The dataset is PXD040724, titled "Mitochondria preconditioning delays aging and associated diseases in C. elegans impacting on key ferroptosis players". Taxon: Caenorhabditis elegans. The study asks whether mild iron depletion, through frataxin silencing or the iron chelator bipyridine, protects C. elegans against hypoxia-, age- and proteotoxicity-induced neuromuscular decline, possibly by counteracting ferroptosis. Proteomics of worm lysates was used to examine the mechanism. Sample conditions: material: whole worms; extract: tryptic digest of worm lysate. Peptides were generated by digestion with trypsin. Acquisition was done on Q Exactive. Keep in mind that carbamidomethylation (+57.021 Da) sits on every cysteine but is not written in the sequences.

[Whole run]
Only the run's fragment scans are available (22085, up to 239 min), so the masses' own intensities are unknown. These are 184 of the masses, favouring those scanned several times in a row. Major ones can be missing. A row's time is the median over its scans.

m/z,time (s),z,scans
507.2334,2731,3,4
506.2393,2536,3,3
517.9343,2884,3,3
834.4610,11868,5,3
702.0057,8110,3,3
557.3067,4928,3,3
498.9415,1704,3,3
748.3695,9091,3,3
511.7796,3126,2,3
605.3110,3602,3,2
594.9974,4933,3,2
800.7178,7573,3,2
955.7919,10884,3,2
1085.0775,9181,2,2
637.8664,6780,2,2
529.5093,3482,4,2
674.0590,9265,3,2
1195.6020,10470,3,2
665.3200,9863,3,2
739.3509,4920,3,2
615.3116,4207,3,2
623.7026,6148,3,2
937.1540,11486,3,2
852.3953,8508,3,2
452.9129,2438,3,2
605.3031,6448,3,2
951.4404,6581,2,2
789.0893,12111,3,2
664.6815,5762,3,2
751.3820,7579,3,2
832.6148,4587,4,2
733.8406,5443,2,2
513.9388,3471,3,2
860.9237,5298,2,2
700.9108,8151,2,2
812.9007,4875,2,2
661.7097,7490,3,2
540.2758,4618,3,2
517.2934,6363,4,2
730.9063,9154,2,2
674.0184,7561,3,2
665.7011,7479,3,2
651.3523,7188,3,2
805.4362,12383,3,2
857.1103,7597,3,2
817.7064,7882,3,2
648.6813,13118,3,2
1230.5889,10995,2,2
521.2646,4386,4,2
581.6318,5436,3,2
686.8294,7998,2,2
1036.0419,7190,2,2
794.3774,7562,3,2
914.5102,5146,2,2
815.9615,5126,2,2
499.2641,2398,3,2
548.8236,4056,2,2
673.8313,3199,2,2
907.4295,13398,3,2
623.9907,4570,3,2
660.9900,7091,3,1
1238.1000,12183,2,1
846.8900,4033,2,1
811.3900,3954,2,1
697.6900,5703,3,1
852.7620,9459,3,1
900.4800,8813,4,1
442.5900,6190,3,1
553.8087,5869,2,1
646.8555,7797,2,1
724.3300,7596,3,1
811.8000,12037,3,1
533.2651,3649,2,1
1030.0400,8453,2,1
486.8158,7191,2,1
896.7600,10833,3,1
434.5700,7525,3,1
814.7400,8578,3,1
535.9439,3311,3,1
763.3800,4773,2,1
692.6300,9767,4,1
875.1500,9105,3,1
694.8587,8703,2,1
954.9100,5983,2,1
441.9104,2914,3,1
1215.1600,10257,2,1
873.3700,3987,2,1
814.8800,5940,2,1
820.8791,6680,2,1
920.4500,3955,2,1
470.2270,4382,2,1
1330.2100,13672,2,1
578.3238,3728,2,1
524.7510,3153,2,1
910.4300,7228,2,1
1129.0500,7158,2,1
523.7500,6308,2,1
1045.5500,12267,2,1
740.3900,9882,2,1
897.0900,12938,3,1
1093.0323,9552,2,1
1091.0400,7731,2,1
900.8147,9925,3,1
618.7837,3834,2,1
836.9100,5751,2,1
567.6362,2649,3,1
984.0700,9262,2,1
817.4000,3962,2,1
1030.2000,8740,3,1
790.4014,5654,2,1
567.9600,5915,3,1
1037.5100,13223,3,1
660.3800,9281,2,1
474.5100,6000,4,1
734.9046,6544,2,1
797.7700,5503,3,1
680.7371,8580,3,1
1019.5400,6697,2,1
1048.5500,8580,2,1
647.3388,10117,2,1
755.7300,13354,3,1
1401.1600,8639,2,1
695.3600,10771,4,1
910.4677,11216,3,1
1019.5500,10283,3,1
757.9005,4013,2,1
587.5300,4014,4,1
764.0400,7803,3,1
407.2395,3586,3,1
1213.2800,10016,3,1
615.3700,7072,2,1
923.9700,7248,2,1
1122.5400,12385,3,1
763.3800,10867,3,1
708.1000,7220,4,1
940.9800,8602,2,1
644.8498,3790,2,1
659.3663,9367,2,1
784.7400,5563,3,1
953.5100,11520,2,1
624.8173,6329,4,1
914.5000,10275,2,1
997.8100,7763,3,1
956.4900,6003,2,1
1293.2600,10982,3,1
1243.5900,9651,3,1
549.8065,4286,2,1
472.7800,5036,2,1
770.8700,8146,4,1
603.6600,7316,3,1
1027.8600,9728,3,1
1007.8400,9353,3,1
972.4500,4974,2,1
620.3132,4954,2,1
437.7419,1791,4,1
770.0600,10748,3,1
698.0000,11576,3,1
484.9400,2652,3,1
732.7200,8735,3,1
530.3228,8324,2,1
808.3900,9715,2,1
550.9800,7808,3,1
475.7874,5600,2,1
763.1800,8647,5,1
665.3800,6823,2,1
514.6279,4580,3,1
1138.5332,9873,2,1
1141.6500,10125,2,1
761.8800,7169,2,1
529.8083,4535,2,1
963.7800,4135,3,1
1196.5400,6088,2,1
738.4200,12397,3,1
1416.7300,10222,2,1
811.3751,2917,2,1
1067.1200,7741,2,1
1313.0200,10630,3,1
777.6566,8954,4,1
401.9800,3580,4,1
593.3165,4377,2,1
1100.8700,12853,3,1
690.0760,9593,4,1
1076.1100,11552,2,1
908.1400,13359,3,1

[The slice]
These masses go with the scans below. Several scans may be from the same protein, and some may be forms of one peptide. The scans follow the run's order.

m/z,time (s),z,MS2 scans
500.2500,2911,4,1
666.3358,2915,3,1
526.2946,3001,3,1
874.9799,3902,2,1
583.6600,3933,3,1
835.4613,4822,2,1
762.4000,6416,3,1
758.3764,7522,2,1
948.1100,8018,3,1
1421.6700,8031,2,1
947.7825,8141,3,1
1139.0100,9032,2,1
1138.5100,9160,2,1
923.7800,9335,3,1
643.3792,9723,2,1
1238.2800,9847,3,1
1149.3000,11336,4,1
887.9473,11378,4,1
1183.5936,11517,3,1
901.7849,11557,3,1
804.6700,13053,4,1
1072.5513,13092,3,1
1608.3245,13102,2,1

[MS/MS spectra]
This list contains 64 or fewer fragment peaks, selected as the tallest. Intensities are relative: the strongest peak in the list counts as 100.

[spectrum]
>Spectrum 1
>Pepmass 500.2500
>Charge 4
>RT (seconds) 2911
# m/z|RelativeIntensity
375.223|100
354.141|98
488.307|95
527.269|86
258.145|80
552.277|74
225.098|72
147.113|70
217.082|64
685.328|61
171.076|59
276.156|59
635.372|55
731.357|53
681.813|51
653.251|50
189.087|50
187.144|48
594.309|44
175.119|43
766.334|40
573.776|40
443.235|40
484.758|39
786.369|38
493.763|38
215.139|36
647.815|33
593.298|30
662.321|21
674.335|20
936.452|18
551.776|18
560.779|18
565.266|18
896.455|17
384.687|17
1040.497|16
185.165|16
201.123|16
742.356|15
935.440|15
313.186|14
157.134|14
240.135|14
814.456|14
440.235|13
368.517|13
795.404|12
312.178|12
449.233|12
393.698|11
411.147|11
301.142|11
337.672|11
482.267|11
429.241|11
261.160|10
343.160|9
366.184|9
Assigned peaks: 147.113 = y1, 276.156 = y2, 375.223 = y3, 488.307 = y4, 635.372 = y5, 795.404 = y6, 896.455 = y7, 594.309 = y15³⁺, 217.082 = b2, 681.813 = b12²⁺, 258.145 = y2-H2O, 189.087 = a2, 313.186 = internal PSK
Assignment: TDPSKHQHGITCFLVEK picked at isotope +1
Estimated confidence: probable
Other contenders: TDPSKHQ[Deamidated]HGITCFLVEK, unlikely
A deamidated peptide is hard to tell from a heavier isotope of the unmodified one.
From: Isovaleryl-CoA dehydrogenase, mitochondrial (ivd-1, G5EEH6)
Probable co-eluting peptide: SHEPSDLKPAGFGFSQHR [z=4] - 175.119 = y1, 225.098 = b2, 312.178 = y2, 354.141 = b3, 440.235 = y3, 527.269 = y4, 653.251 = b6, 674.335 = y5, 731.357 = y6, 766.334 = b7

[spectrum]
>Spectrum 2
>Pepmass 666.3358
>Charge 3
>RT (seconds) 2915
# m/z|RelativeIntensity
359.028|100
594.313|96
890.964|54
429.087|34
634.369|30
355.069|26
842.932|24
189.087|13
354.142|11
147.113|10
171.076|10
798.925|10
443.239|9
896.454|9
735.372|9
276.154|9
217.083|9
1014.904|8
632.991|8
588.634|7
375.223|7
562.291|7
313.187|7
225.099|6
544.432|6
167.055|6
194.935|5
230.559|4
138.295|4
Assigned peaks: 147.113 = y1, 276.154 = y2, 375.223 = y3, 896.454 = y7, 798.925 = y13²⁺, 890.964 = y15²⁺, 594.313 = y15³⁺, 217.083 = b2, 189.087 = a2, 313.187 = internal PSK
Assignment: TDPSKHQHGITCFLVEK
Estimated confidence: probable
Other contenders: none
From: Isovaleryl-CoA dehydrogenase, mitochondrial (ivd-1, G5EEH6)

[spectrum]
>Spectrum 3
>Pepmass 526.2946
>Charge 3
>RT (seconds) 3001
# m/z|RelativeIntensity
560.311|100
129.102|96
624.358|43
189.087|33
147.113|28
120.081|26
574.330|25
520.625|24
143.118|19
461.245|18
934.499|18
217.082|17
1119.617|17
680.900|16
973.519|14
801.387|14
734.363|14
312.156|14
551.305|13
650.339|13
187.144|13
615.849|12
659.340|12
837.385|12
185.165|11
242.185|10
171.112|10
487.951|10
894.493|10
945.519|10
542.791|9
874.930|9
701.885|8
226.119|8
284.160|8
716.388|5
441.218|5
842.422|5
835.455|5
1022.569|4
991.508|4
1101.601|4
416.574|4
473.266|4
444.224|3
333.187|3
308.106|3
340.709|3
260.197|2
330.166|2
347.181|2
Assigned peaks: 147.113 = y1, 260.197 = y2, 340.709 = y5²⁺, 1022.569 = y8, 1119.617 = y9, 560.311 = y9²⁺, 624.358 = y10²⁺, 416.574 = y10³⁺, 680.900 = y11²⁺, 487.951 = y12³⁺, 217.082 = b2, 330.166 = b3, 659.340 = b11²⁺, 129.102 = y1-H2O, 242.185 = y2-H2O, 1101.601 = y9-H2O, 551.305 = y9-H2O²⁺, 615.849 = y10-NH3²⁺, 312.156 = b3-H2O, 333.187 = b6-H2O²⁺, 650.339 = b11-H2O²⁺, 189.087 = a2, 226.119 = internal PQ
Assignment: DTIKPQVDRYTLK
Estimated confidence: confident
Other contenders: none
From: Adenosylhomocysteinase (ahcy-1, P27604)

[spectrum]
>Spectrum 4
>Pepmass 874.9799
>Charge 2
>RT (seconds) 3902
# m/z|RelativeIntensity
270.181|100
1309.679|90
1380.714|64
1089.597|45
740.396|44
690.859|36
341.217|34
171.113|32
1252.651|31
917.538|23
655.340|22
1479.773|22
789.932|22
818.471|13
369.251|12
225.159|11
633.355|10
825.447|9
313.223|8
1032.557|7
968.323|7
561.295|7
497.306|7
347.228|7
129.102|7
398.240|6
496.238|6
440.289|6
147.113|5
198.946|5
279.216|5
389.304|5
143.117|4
Assigned peaks: 147.113 = y1, 347.228 = y3, 633.355 = y7, 818.471 = y9, 917.538 = y10, 1032.557 = y11, 1089.597 = y12, 1252.651 = y13, 1309.679 = y14, 655.340 = y14²⁺, 1380.714 = y15, 690.859 = y15²⁺, 1479.773 = y16, 740.396 = y16²⁺, 789.932 = y17²⁺, 825.447 = y18²⁺, 171.113 = b2, 270.181 = b3, 369.251 = b4, 440.289 = b5, 497.306 = b6, 129.102 = y1-H2O, 143.117 = a2, 341.217 = internal AVVA
Assignment: VAVVAGYGDVGKGSAASLK
Estimated confidence: confident
Other contenders: none
From: Adenosylhomocysteinase (ahcy-1, P27604)

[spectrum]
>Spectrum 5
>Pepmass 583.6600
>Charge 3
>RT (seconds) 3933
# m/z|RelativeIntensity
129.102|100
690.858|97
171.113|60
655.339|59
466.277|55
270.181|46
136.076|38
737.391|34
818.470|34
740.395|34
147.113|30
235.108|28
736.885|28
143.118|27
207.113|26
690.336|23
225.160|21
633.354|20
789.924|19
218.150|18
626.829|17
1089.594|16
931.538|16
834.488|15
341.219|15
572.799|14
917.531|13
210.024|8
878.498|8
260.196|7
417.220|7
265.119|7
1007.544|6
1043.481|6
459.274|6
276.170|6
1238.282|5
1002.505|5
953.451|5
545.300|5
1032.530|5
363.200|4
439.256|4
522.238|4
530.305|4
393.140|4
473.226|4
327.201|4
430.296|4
The same neutral mass as scan 4, at another charge. Recurring here: scan 4's y7, y9, y10, y12, y14²⁺, y15²⁺, y16²⁺ and y17²⁺.
Assigned peaks: 147.113 = y1, 260.196 = y2, 633.354 = y7, 818.470 = y9, 917.531 = y10, 459.274 = y10²⁺, 1089.594 = y12, 545.300 = y12²⁺, 626.829 = y13²⁺, 655.339 = y14²⁺, 690.858 = y15²⁺, 740.395 = y16²⁺, 789.924 = y17²⁺, 171.113 = b2, 270.181 = b3, 129.102 = y1-H2O, 143.118 = a2, 327.201 = internal VVAG, 341.219 = internal AVVA, 393.140 = internal GYGD, 136.076 = imm. Y
Assignment: VAVVAGYGDVGKGSAASLK
Estimated confidence: confident
Other contenders: none
From: Adenosylhomocysteinase (ahcy-1, P27604)

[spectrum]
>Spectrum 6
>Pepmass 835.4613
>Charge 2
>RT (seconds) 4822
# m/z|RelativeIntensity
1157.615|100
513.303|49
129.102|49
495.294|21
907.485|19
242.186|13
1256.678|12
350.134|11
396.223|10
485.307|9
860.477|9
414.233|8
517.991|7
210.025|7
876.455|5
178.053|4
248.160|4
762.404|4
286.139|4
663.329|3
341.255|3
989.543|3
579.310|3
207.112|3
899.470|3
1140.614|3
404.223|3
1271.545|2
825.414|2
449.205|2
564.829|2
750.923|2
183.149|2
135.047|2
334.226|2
Assigned peaks: 248.160 = y2, 663.329 = y6, 762.404 = y7, 1157.615 = y11, 579.310 = y11²⁺, 1256.678 = y12, 286.139 = b3, 414.233 = b4, 513.303 = b5, 129.102 = y1-H2O, 396.223 = b4-H2O, 495.294 = b5-H2O, 485.307 = a5, 242.186 = internal LK, 341.255 = internal LKV
Assignment: GDLKVPAINVNDSVTK
Estimated confidence: confident
Other contenders: none
From: Adenosylhomocysteinase (ahcy-1, P27604)

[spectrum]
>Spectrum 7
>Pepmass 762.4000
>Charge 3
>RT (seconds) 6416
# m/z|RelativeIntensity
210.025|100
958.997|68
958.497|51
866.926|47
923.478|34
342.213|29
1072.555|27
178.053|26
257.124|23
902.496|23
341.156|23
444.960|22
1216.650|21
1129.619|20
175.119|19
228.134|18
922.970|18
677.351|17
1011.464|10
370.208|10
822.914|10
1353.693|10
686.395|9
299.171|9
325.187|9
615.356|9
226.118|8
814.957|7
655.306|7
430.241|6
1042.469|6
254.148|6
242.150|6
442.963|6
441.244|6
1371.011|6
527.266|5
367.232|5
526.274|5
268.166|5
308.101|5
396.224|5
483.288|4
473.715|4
Assigned peaks: 175.119 = y1, 902.496 = y7, 1129.619 = y9, 1216.650 = y10, 1353.693 = y11, 677.351 = y11²⁺, 822.914 = y14²⁺, 922.970 = y16²⁺, 958.497 = y17²⁺, 257.124 = b4, 370.208 = b5, 441.244 = b6, 526.274 = b12-H2O²⁺, 342.213 = a5, 228.134 = internal GGI, 242.150 = internal GIA, 299.171 = internal AGGI, 923.478 = y16²⁺ 13C, 958.997 = y17²⁺ 13C
Assignment: AAGGIALSYGAHSNLCINQIVR
Estimated confidence: probable
Other contenders: none
From: Isovaleryl-CoA dehydrogenase, mitochondrial (ivd-1, G5EEH6)

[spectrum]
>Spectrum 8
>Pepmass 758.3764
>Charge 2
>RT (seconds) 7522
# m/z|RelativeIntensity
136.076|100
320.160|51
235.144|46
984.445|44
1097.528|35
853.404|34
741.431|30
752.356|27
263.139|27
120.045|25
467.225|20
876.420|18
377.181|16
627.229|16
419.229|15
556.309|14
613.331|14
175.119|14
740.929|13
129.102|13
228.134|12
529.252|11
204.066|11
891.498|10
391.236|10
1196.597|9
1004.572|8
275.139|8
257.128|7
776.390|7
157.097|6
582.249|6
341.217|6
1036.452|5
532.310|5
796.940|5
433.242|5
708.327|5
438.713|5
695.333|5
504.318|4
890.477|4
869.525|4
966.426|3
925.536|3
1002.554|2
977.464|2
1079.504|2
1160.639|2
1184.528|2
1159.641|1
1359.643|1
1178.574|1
Assigned peaks: 175.119 = y1, 467.225 = y3, 582.249 = y4, 695.333 = y5, 752.356 = y6, 853.404 = y7, 984.445 = y8, 1097.528 = y9, 1196.597 = y10, 157.097 = b2, 320.160 = b3, 419.229 = b4, 532.310 = b5, 966.426 = y8-H2O, 129.102 = a2, 391.236 = a4, 504.318 = a5, 136.076 = imm. Y
Assignment: GVYVLMTGLDYER
Estimated confidence: confident
Other contenders: none
From: Isovaleryl-CoA dehydrogenase, mitochondrial (ivd-1, G5EEH6)
Probable co-eluting peptide: YVNLGIEPPKGVLLYGPPGTGK [z=3] - 263.139 = b2, 377.181 = b3, 556.309 = y6, 613.331 = y7, 776.390 = y8, 1002.554 = y10

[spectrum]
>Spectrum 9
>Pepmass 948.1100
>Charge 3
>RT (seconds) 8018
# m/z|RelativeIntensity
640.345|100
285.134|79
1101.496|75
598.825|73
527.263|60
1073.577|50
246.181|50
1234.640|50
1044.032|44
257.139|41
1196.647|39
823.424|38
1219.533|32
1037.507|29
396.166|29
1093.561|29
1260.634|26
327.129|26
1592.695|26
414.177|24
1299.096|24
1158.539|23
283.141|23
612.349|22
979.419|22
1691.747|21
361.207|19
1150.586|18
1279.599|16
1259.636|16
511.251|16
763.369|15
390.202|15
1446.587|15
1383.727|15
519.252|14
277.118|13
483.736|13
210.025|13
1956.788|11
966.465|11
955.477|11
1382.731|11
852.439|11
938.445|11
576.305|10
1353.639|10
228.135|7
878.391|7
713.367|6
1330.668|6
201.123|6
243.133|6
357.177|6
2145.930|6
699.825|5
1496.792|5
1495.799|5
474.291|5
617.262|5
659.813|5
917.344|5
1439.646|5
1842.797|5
Assigned peaks: 246.181 = y2, 361.207 = y3, 474.291 = y4, 763.369 = y6, 878.391 = y7, 1219.533 = y10, 659.813 = y11²⁺, 1592.695 = y13, 1691.747 = y14, 938.445 = y16²⁺, 1101.496 = y19²⁺, 285.134 = b2, 414.177 = b3, 527.263 = b4, 640.345 = b5, 966.465 = b8, 483.736 = b8²⁺, 1037.507 = b9, 519.252 = b9²⁺, 1150.586 = b10, 396.166 = b3-H2O, 257.139 = a2, 612.349 = a5, 243.133 = internal EL, 277.118 = internal FE, 327.129 = internal PND, 390.202 = internal FEL, 511.251 = internal PNDAI
Assignment: HFELLPNDAIVCNVGHFDCEIDVK picked at isotope +1
Estimated confidence: probable
Other contenders: none
From: Adenosylhomocysteinase (ahcy-1, P27604)

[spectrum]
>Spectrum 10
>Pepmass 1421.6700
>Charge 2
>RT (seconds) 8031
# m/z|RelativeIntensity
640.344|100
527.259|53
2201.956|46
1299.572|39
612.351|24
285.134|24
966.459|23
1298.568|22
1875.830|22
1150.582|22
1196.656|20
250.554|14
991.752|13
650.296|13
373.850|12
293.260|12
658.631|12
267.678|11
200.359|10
Assigned peaks: 1875.830 = y16, 2201.956 = y19, 285.134 = b2, 527.259 = b4, 640.344 = b5, 966.459 = b8, 1150.582 = b10, 1298.568 = b22²⁺, 612.351 = a5
Assignment: HFELLPNDAIVCNVGHFDCEIDVK picked at isotope +1
Estimated confidence: probable
Other contenders: none
From: Adenosylhomocysteinase (ahcy-1, P27604)

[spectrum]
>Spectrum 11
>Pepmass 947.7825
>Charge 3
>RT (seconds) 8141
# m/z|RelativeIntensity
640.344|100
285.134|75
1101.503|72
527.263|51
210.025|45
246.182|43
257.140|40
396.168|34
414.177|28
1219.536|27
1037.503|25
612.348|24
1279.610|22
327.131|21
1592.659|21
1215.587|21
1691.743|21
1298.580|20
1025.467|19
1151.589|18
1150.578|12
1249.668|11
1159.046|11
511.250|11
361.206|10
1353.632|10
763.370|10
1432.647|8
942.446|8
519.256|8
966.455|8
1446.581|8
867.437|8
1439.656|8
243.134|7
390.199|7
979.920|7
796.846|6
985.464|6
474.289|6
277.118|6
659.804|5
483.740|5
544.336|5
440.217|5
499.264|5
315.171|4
Assigned peaks: 246.182 = y2, 361.206 = y3, 474.289 = y4, 763.370 = y6, 1025.467 = y8, 1219.536 = y10, 659.804 = y11²⁺, 1432.647 = y12, 1592.659 = y13, 796.846 = y13²⁺, 1691.743 = y14, 1101.503 = y19²⁺, 285.134 = b2, 414.177 = b3, 527.263 = b4, 640.344 = b5, 966.455 = b8, 483.740 = b8²⁺, 1037.503 = b9, 519.256 = b9²⁺, 1150.578 = b10, 1249.668 = b11, 1298.580 = b22²⁺, 396.168 = b3-H2O, 257.140 = a2, 499.264 = a4, 612.348 = a5, 243.134 = internal EL, 277.118 = internal FE, 327.131 = internal PND, 390.199 = internal FEL, 440.217 = internal LPND, 511.250 = internal PNDAI
Assignment: HFELLPNDAIVCNVGHFDCEIDVK
Estimated confidence: confident
Other contenders: none
From: Adenosylhomocysteinase (ahcy-1, P27604)

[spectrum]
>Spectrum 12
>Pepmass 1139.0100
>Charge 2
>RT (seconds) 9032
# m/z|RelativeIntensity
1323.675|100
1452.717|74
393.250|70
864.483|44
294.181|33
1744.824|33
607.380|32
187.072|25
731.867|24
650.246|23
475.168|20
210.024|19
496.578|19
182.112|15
Assigned peaks: 294.181 = y2, 393.250 = y3, 607.380 = y5, 864.483 = y7, 1323.675 = y10, 1452.717 = y11, 1744.824 = y13, 187.072 = b2, 475.168 = internal ETDE
Assignment: GETDEEYEWCIEQTIVFK picked at isotope +1
Estimated confidence: probable
Other contenders: none
From: Adenosylhomocysteinase (ahcy-1, P27604)

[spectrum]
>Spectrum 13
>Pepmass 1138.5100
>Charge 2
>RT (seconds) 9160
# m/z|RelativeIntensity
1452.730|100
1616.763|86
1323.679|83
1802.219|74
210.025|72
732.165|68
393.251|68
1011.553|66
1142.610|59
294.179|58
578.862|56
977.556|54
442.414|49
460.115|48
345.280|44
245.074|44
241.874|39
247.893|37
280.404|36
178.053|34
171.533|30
Assigned peaks: 294.179 = y2, 393.251 = y3, 977.556 = y8, 1323.679 = y10, 1452.730 = y11
Assignment: GETDEEYEWCIEQTIVFK
Estimated confidence: probable
Other contenders: none
From: Adenosylhomocysteinase (ahcy-1, P27604)

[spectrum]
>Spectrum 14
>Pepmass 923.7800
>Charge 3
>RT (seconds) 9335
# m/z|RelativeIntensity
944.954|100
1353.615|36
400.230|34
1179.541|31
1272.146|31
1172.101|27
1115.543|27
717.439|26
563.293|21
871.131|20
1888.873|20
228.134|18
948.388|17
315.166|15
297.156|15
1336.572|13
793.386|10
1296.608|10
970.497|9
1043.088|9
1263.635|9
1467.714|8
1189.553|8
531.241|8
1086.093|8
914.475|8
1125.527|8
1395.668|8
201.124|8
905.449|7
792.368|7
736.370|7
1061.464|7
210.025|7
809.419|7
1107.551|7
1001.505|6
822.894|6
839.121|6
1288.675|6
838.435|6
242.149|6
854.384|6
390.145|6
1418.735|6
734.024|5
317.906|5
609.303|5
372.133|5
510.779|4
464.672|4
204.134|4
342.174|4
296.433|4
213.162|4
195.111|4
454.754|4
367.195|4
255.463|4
Assigned peaks: 400.230 = y4, 563.293 = y5, 792.368 = y7, 905.449 = y8, 1125.527 = y10, 1296.608 = y12, 1353.615 = y13, 390.145 = b3, 948.388 = b8, 1061.464 = b9, 1189.553 = b10, 1336.572 = y13-NH3, 372.133 = b3-H2O, 228.134 = internal LGG
Assignment: CTQVCLDAIQILGGNGYINDYPAGR picked at isotope +1
Estimated confidence: probable
Other contenders: none
From: Isovaleryl-CoA dehydrogenase, mitochondrial (ivd-1, G5EEH6)

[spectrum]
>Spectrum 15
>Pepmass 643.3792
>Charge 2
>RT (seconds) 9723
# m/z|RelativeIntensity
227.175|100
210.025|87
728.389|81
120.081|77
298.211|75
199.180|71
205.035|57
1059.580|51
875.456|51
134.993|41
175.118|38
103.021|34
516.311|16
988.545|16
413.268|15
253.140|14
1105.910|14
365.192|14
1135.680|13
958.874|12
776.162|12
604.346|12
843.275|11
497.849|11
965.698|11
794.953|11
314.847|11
Assigned peaks: 175.118 = y1, 516.311 = y4, 728.389 = y6, 875.456 = y7, 988.545 = y8, 1059.580 = y9, 227.175 = b2, 298.211 = b3, 199.180 = a2, 120.081 = imm. F
Assignment: LLALFPDDLLR
Estimated confidence: confident
Other contenders: none
From: Mitochondrial transcription termination factor family protein (mter-4, Q7YTL5)

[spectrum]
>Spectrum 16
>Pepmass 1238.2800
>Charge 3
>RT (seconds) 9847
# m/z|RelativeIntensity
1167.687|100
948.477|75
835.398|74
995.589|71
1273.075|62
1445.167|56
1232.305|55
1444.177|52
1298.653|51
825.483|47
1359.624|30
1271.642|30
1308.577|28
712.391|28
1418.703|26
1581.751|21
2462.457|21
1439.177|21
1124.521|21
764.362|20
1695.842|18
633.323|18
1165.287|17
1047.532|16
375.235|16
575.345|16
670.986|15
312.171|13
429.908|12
Assigned peaks: 375.235 = y3, 633.323 = y5, 764.362 = y6, 835.398 = y7, 948.477 = y8, 1047.532 = y9, 1271.642 = y11, 1418.703 = y12, 1581.751 = y13, 1695.842 = y14, 1124.521 = y20²⁺, 1273.075 = y23²⁺, 1308.577 = y24²⁺, 1444.177 = y27²⁺, 712.391 = b7, 825.483 = b8, 995.589 = b10, 1167.687 = b12, 575.345 = b12-H2O²⁺
Assignment: KLGDQGLLGITAPAEYGGSGMNYFSHVIAMEELSR picked at isotope +1
Estimated confidence: probable
Other contenders: none
From: Isovaleryl-CoA dehydrogenase, mitochondrial (ivd-1, G5EEH6)

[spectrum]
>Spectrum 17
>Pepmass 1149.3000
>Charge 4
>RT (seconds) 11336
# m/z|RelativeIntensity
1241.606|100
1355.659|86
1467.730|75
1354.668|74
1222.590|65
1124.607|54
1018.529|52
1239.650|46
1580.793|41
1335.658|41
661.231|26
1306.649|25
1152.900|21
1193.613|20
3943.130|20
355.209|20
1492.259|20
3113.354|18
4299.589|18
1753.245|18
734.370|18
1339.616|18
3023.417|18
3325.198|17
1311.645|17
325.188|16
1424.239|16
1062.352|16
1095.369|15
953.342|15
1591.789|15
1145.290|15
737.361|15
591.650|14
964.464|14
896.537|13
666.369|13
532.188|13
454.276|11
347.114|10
Assigned peaks: 355.209 = y3, 454.276 = y4, 1124.607 = y11, 1354.668 = y13, 1467.730 = y14, 734.370 = y14²⁺, 1018.529 = y19²⁺, 1311.645 = y34³⁺, 532.188 = b5, 661.231 = b6, 953.342 = b8, 325.188 = internal PLN, 1355.659 = y13 13C
Assignment: GETDEEYEWCIEQTIVFKDGQPLNMILDDGGDLTNLVHAK picked at isotope +1
Estimated confidence: possible
Other contenders: GETDEEYEWCIEQTIVFKDGQ[Deamidated]PLNMILDDGGDLTNLVHAK, unlikely; GETDEEYEWCIEQ[Deamidated]TIVFKDGQPLNMILDDGGDLTNLVHAK, unlikely
A deamidated peptide is hard to tell from a heavier isotope of the unmodified one.
From: Adenosylhomocysteinase (ahcy-1, P27604)

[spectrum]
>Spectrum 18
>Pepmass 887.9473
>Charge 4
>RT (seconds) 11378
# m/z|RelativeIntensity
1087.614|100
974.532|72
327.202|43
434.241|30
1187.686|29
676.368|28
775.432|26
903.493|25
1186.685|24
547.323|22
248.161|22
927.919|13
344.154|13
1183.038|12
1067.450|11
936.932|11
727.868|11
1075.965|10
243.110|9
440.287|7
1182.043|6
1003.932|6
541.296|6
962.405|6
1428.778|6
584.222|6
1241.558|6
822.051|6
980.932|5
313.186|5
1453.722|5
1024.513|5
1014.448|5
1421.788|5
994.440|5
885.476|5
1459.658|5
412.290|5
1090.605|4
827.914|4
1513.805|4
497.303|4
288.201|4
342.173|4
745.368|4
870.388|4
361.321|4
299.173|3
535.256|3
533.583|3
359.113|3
Assigned peaks: 248.161 = y2, 434.241 = y3, 547.323 = y4, 676.368 = y5, 775.432 = y6, 903.493 = y7, 974.532 = y8, 1087.614 = y9, 1186.685 = y10, 1428.778 = y12, 327.202 = b3, 440.287 = b4, 497.303 = b5, 1453.722 = b14, 936.932 = b18²⁺, 1182.043 = b22²⁺, 885.476 = y7-H2O, 927.919 = b18-H2O²⁺, 412.290 = a4, 243.110 = internal NQ, 299.173 = internal AQV, 313.186 = internal LAQ, 344.154 = internal TNQ, 1187.686 = y10 13C
Assignment: LVNLGCATGHPSFVMSNSFTNQVLAQVELWTK
Estimated confidence: probable
Other contenders: none
From: Adenosylhomocysteinase (ahcy-1, P27604)

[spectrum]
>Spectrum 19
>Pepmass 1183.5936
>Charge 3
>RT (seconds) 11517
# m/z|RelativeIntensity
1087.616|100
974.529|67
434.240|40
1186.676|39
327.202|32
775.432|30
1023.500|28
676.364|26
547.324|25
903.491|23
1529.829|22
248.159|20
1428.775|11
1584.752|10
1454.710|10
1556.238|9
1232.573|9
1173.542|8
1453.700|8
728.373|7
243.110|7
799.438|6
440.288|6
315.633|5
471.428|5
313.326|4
Same neutral mass as scan 18, at another charge, but 2 min later. Shared peaks include scan 18's y4, y5, y6, y7, y8, y9, y10 and y12.
Assigned peaks: 248.159 = y2, 434.240 = y3, 547.324 = y4, 676.364 = y5, 775.432 = y6, 903.491 = y7, 974.529 = y8, 1087.616 = y9, 1186.676 = y10, 1428.775 = y12, 1529.829 = y13, 327.202 = b3, 440.288 = b4, 728.373 = b7, 1023.500 = b10, 1584.752 = b15, 1173.542 = b22-NH3²⁺, 243.110 = internal NQ
Assignment: LVNLGCATGHPSFVMSNSFTNQVLAQVELWTK
Estimated confidence: confident
Other contenders: none
From: Adenosylhomocysteinase (ahcy-1, P27604)

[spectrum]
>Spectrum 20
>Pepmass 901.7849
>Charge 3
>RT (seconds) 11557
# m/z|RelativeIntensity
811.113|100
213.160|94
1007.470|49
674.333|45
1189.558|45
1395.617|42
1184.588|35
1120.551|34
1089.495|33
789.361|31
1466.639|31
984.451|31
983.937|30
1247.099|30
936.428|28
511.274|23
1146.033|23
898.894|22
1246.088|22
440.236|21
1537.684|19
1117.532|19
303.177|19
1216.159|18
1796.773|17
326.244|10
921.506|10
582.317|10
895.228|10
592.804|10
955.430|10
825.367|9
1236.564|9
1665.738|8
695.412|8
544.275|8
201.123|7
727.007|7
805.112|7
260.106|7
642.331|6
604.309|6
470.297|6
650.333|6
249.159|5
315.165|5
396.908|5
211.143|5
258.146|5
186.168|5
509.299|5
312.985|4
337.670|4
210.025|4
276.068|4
Assigned peaks: 303.177 = y2, 440.236 = y3, 511.274 = y4, 674.333 = y5, 337.670 = y5²⁺, 789.361 = y6, 936.428 = y7, 1007.470 = y8, 1120.551 = y9, 1395.617 = y11, 1466.639 = y12, 1537.684 = y13, 1665.738 = y14, 1796.773 = y15, 898.894 = y15²⁺, 955.430 = y16²⁺, 983.937 = y17²⁺, 1117.532 = y20²⁺, 1146.033 = y21²⁺, 1189.558 = y22²⁺, 1246.088 = y23²⁺, 213.160 = b2, 326.244 = b3, 470.297 = b5, 509.299 = b6-H2O, 201.123 = internal LS, 211.143 = internal PL, 258.146 = internal LSG, 260.106 = internal MQ, 315.165 = internal LSGG
Assignment: LVLSGGPLGLMQAACDIAFDYAHQR
Estimated confidence: confident
Other contenders: none
From: Isovaleryl-CoA dehydrogenase, mitochondrial (ivd-1, G5EEH6)

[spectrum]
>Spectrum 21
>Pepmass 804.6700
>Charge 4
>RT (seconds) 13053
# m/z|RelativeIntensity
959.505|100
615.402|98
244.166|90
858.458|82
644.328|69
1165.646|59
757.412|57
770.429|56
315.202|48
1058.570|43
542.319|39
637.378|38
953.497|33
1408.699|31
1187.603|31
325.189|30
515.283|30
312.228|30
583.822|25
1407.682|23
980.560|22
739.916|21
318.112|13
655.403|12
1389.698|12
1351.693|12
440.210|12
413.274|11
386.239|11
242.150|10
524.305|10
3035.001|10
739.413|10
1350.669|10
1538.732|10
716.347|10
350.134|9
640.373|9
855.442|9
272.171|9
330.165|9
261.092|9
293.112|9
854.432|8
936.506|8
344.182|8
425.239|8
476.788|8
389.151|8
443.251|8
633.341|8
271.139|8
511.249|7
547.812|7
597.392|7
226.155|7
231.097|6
Assigned peaks: 244.166 = y2, 315.202 = y3, 386.239 = y4, 515.283 = y5, 644.328 = y6, 757.412 = y7, 858.458 = y8, 959.505 = y9, 1058.570 = y10, 1187.603 = y11, 1350.669 = y12, 1407.682 = y13, 312.228 = b3, 413.274 = b4, 542.319 = b5, 655.403 = b6, 770.429 = b7, 980.560 = b9, 1165.646 = b11, 226.155 = y2-H2O, 1389.698 = y13-H2O, 524.305 = b5-H2O, 231.097 = internal TE, 242.150 = internal LQ, 261.092 = internal ME, 271.139 = internal QAA, 293.112 = internal YE, 318.112 = internal MEG, 325.189 = internal PIN, 330.165 = internal VTE, 344.182 = internal TEI, 350.134 = internal EGY, 389.151 = internal AMEG, 440.210 = internal DPIN, 443.251 = internal IVTE
Assignment: VIVTEIDPINALQAAMEGYEVTTLEEAAPK
Estimated confidence: confident
Other contenders: none
From: Adenosylhomocysteinase (ahcy-1, P27604)

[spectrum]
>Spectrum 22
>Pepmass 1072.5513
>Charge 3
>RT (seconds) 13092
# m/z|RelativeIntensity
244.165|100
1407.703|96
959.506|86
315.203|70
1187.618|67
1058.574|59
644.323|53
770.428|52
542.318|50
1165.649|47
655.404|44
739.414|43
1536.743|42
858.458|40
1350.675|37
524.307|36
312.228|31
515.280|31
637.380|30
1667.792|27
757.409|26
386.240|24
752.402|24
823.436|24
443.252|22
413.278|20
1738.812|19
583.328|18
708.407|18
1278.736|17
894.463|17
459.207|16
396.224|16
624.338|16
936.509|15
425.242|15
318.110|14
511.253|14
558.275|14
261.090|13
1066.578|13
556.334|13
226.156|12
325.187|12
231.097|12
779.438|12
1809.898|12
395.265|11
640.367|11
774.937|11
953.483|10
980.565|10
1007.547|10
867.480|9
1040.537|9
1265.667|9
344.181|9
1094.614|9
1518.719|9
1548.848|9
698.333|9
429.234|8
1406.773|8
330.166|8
The same neutral mass as scan 21, in a different charge state. The peaks in common include scan 21's y6, y7, y8, y9, y10, y11, y12 and y13.
Assigned peaks: 244.165 = y2, 315.203 = y3, 386.240 = y4, 515.280 = y5, 644.323 = y6, 757.409 = y7, 858.458 = y8, 959.506 = y9, 1058.574 = y10, 1187.618 = y11, 1350.675 = y12, 1407.703 = y13, 1536.743 = y14, 1667.792 = y15, 1738.812 = y16, 312.228 = b3, 413.278 = b4, 542.318 = b5, 655.404 = b6, 770.428 = b7, 867.480 = b8, 980.565 = b9, 1094.614 = b10, 1165.649 = b11, 1278.736 = b12, 1406.773 = b13, 1548.848 = b15, 226.156 = y2-H2O, 1518.719 = y14-H2O, 395.265 = b4-H2O, 524.307 = b5-H2O, 231.097 = internal TE, 261.090 = internal ME, 318.110 = internal MEG, 325.187 = internal PIN, 330.166 = internal VTE, 344.181 = internal TEI, 396.224 = internal PINA, 443.252 = internal IVTE, 459.207 = internal TEID
Assignment: VIVTEIDPINALQAAMEGYEVTTLEEAAPK
Estimated confidence: confident
Other contenders: none
From: Adenosylhomocysteinase (ahcy-1, P27604)

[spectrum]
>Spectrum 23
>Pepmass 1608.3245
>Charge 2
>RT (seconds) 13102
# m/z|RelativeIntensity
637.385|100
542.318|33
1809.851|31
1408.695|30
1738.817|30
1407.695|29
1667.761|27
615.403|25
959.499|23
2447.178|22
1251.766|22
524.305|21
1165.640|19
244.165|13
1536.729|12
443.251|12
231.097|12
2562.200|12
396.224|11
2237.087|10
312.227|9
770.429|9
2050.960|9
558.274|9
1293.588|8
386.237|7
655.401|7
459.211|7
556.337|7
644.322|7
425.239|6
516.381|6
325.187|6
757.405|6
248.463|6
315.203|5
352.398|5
The same neutral mass as scan 22, in a different charge state and at about the same time. Shared peaks include scan 22's y4, y6, y7, y9, y13, y14, y15 and y16.
Assigned peaks: 244.165 = y2, 315.203 = y3, 386.237 = y4, 644.322 = y6, 757.405 = y7, 959.499 = y9, 1407.695 = y13, 1536.729 = y14, 1667.761 = y15, 1738.817 = y16, 1809.851 = y17, 312.227 = b3, 542.318 = b5, 655.401 = b6, 770.429 = b7, 1165.640 = b11, 524.305 = b5-H2O, 637.385 = b6-H2O, 231.097 = internal TE, 325.187 = internal PIN, 396.224 = internal PINA, 443.251 = internal IVTE, 1408.695 = y13 13C
Assignment: VIVTEIDPINALQAAMEGYEVTTLEEAAPK
Estimated confidence: confident
Other contenders: none
From: Adenosylhomocysteinase (ahcy-1, P27604)

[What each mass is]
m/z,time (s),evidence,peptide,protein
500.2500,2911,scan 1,TDPSKHQHGITCFLVEK picked at isotope +1,ivd-1
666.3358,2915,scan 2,TDPSKHQHGITCFLVEK,ivd-1
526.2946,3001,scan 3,DTIKPQVDRYTLK,ahcy-1
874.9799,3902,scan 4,VAVVAGYGDVGKGSAASLK,ahcy-1
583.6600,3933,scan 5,VAVVAGYGDVGKGSAASLK,ahcy-1
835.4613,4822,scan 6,GDLKVPAINVNDSVTK,ahcy-1
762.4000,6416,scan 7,AAGGIALSYGAHSNLCINQIVR,ivd-1
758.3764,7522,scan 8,GVYVLMTGLDYER,ivd-1
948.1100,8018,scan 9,HFELLPNDAIVCNVGHFDCEIDVK picked at isotope +1,ahcy-1
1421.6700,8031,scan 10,HFELLPNDAIVCNVGHFDCEIDVK picked at isotope +1,ahcy-1
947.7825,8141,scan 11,HFELLPNDAIVCNVGHFDCEIDVK,ahcy-1
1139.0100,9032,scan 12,GETDEEYEWCIEQTIVFK picked at isotope +1,ahcy-1
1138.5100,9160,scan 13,GETDEEYEWCIEQTIVFK,ahcy-1
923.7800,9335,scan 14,CTQVCLDAIQILGGNGYINDYPAGR picked at isotope +1,ivd-1
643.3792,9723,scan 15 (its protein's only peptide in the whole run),LLALFPDDLLR,mter-4 (rests on one peptide)
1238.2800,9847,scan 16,KLGDQGLLGITAPAEYGGSGMNYFSHVIAMEELSR picked at isotope +1,ivd-1
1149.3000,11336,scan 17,GETDEEYEWCIEQTIVFKDGQPLNMILDDGGDLTNLVHAK picked at isotope +1 (uncertain),ahcy-1
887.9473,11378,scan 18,LVNLGCATGHPSFVMSNSFTNQVLAQVELWTK,ahcy-1
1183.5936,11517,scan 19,LVNLGCATGHPSFVMSNSFTNQVLAQVELWTK,ahcy-1
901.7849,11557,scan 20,LVLSGGPLGLMQAACDIAFDYAHQR,ivd-1
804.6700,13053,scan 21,VIVTEIDPINALQAAMEGYEVTTLEEAAPK,ahcy-1
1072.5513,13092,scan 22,VIVTEIDPINALQAAMEGYEVTTLEEAAPK,ahcy-1
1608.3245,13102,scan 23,VIVTEIDPINALQAAMEGYEVTTLEEAAPK,ahcy-1

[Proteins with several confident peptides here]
- Scans 1, 2, 7, 8, 14, 16 and 20: 6 peptides of Isovaleryl-CoA dehydrogenase, mitochondrial (ivd-1, G5EEH6). These scans cover residues 80-136, 208-224, 267-304 and 363-387 of its 419 residues.
- Scans 3, 4, 5, 6, 9, 10, 11, 12, 13, 17, 18, 19, 21, 22 and 23: 8 peptides of Adenosylhomocysteinase (ahcy-1, P27604). These scans cover residues 105-144, 173-188, 217-235, 241-270, 288-311, 321-333 and 346-377 of its 437 residues.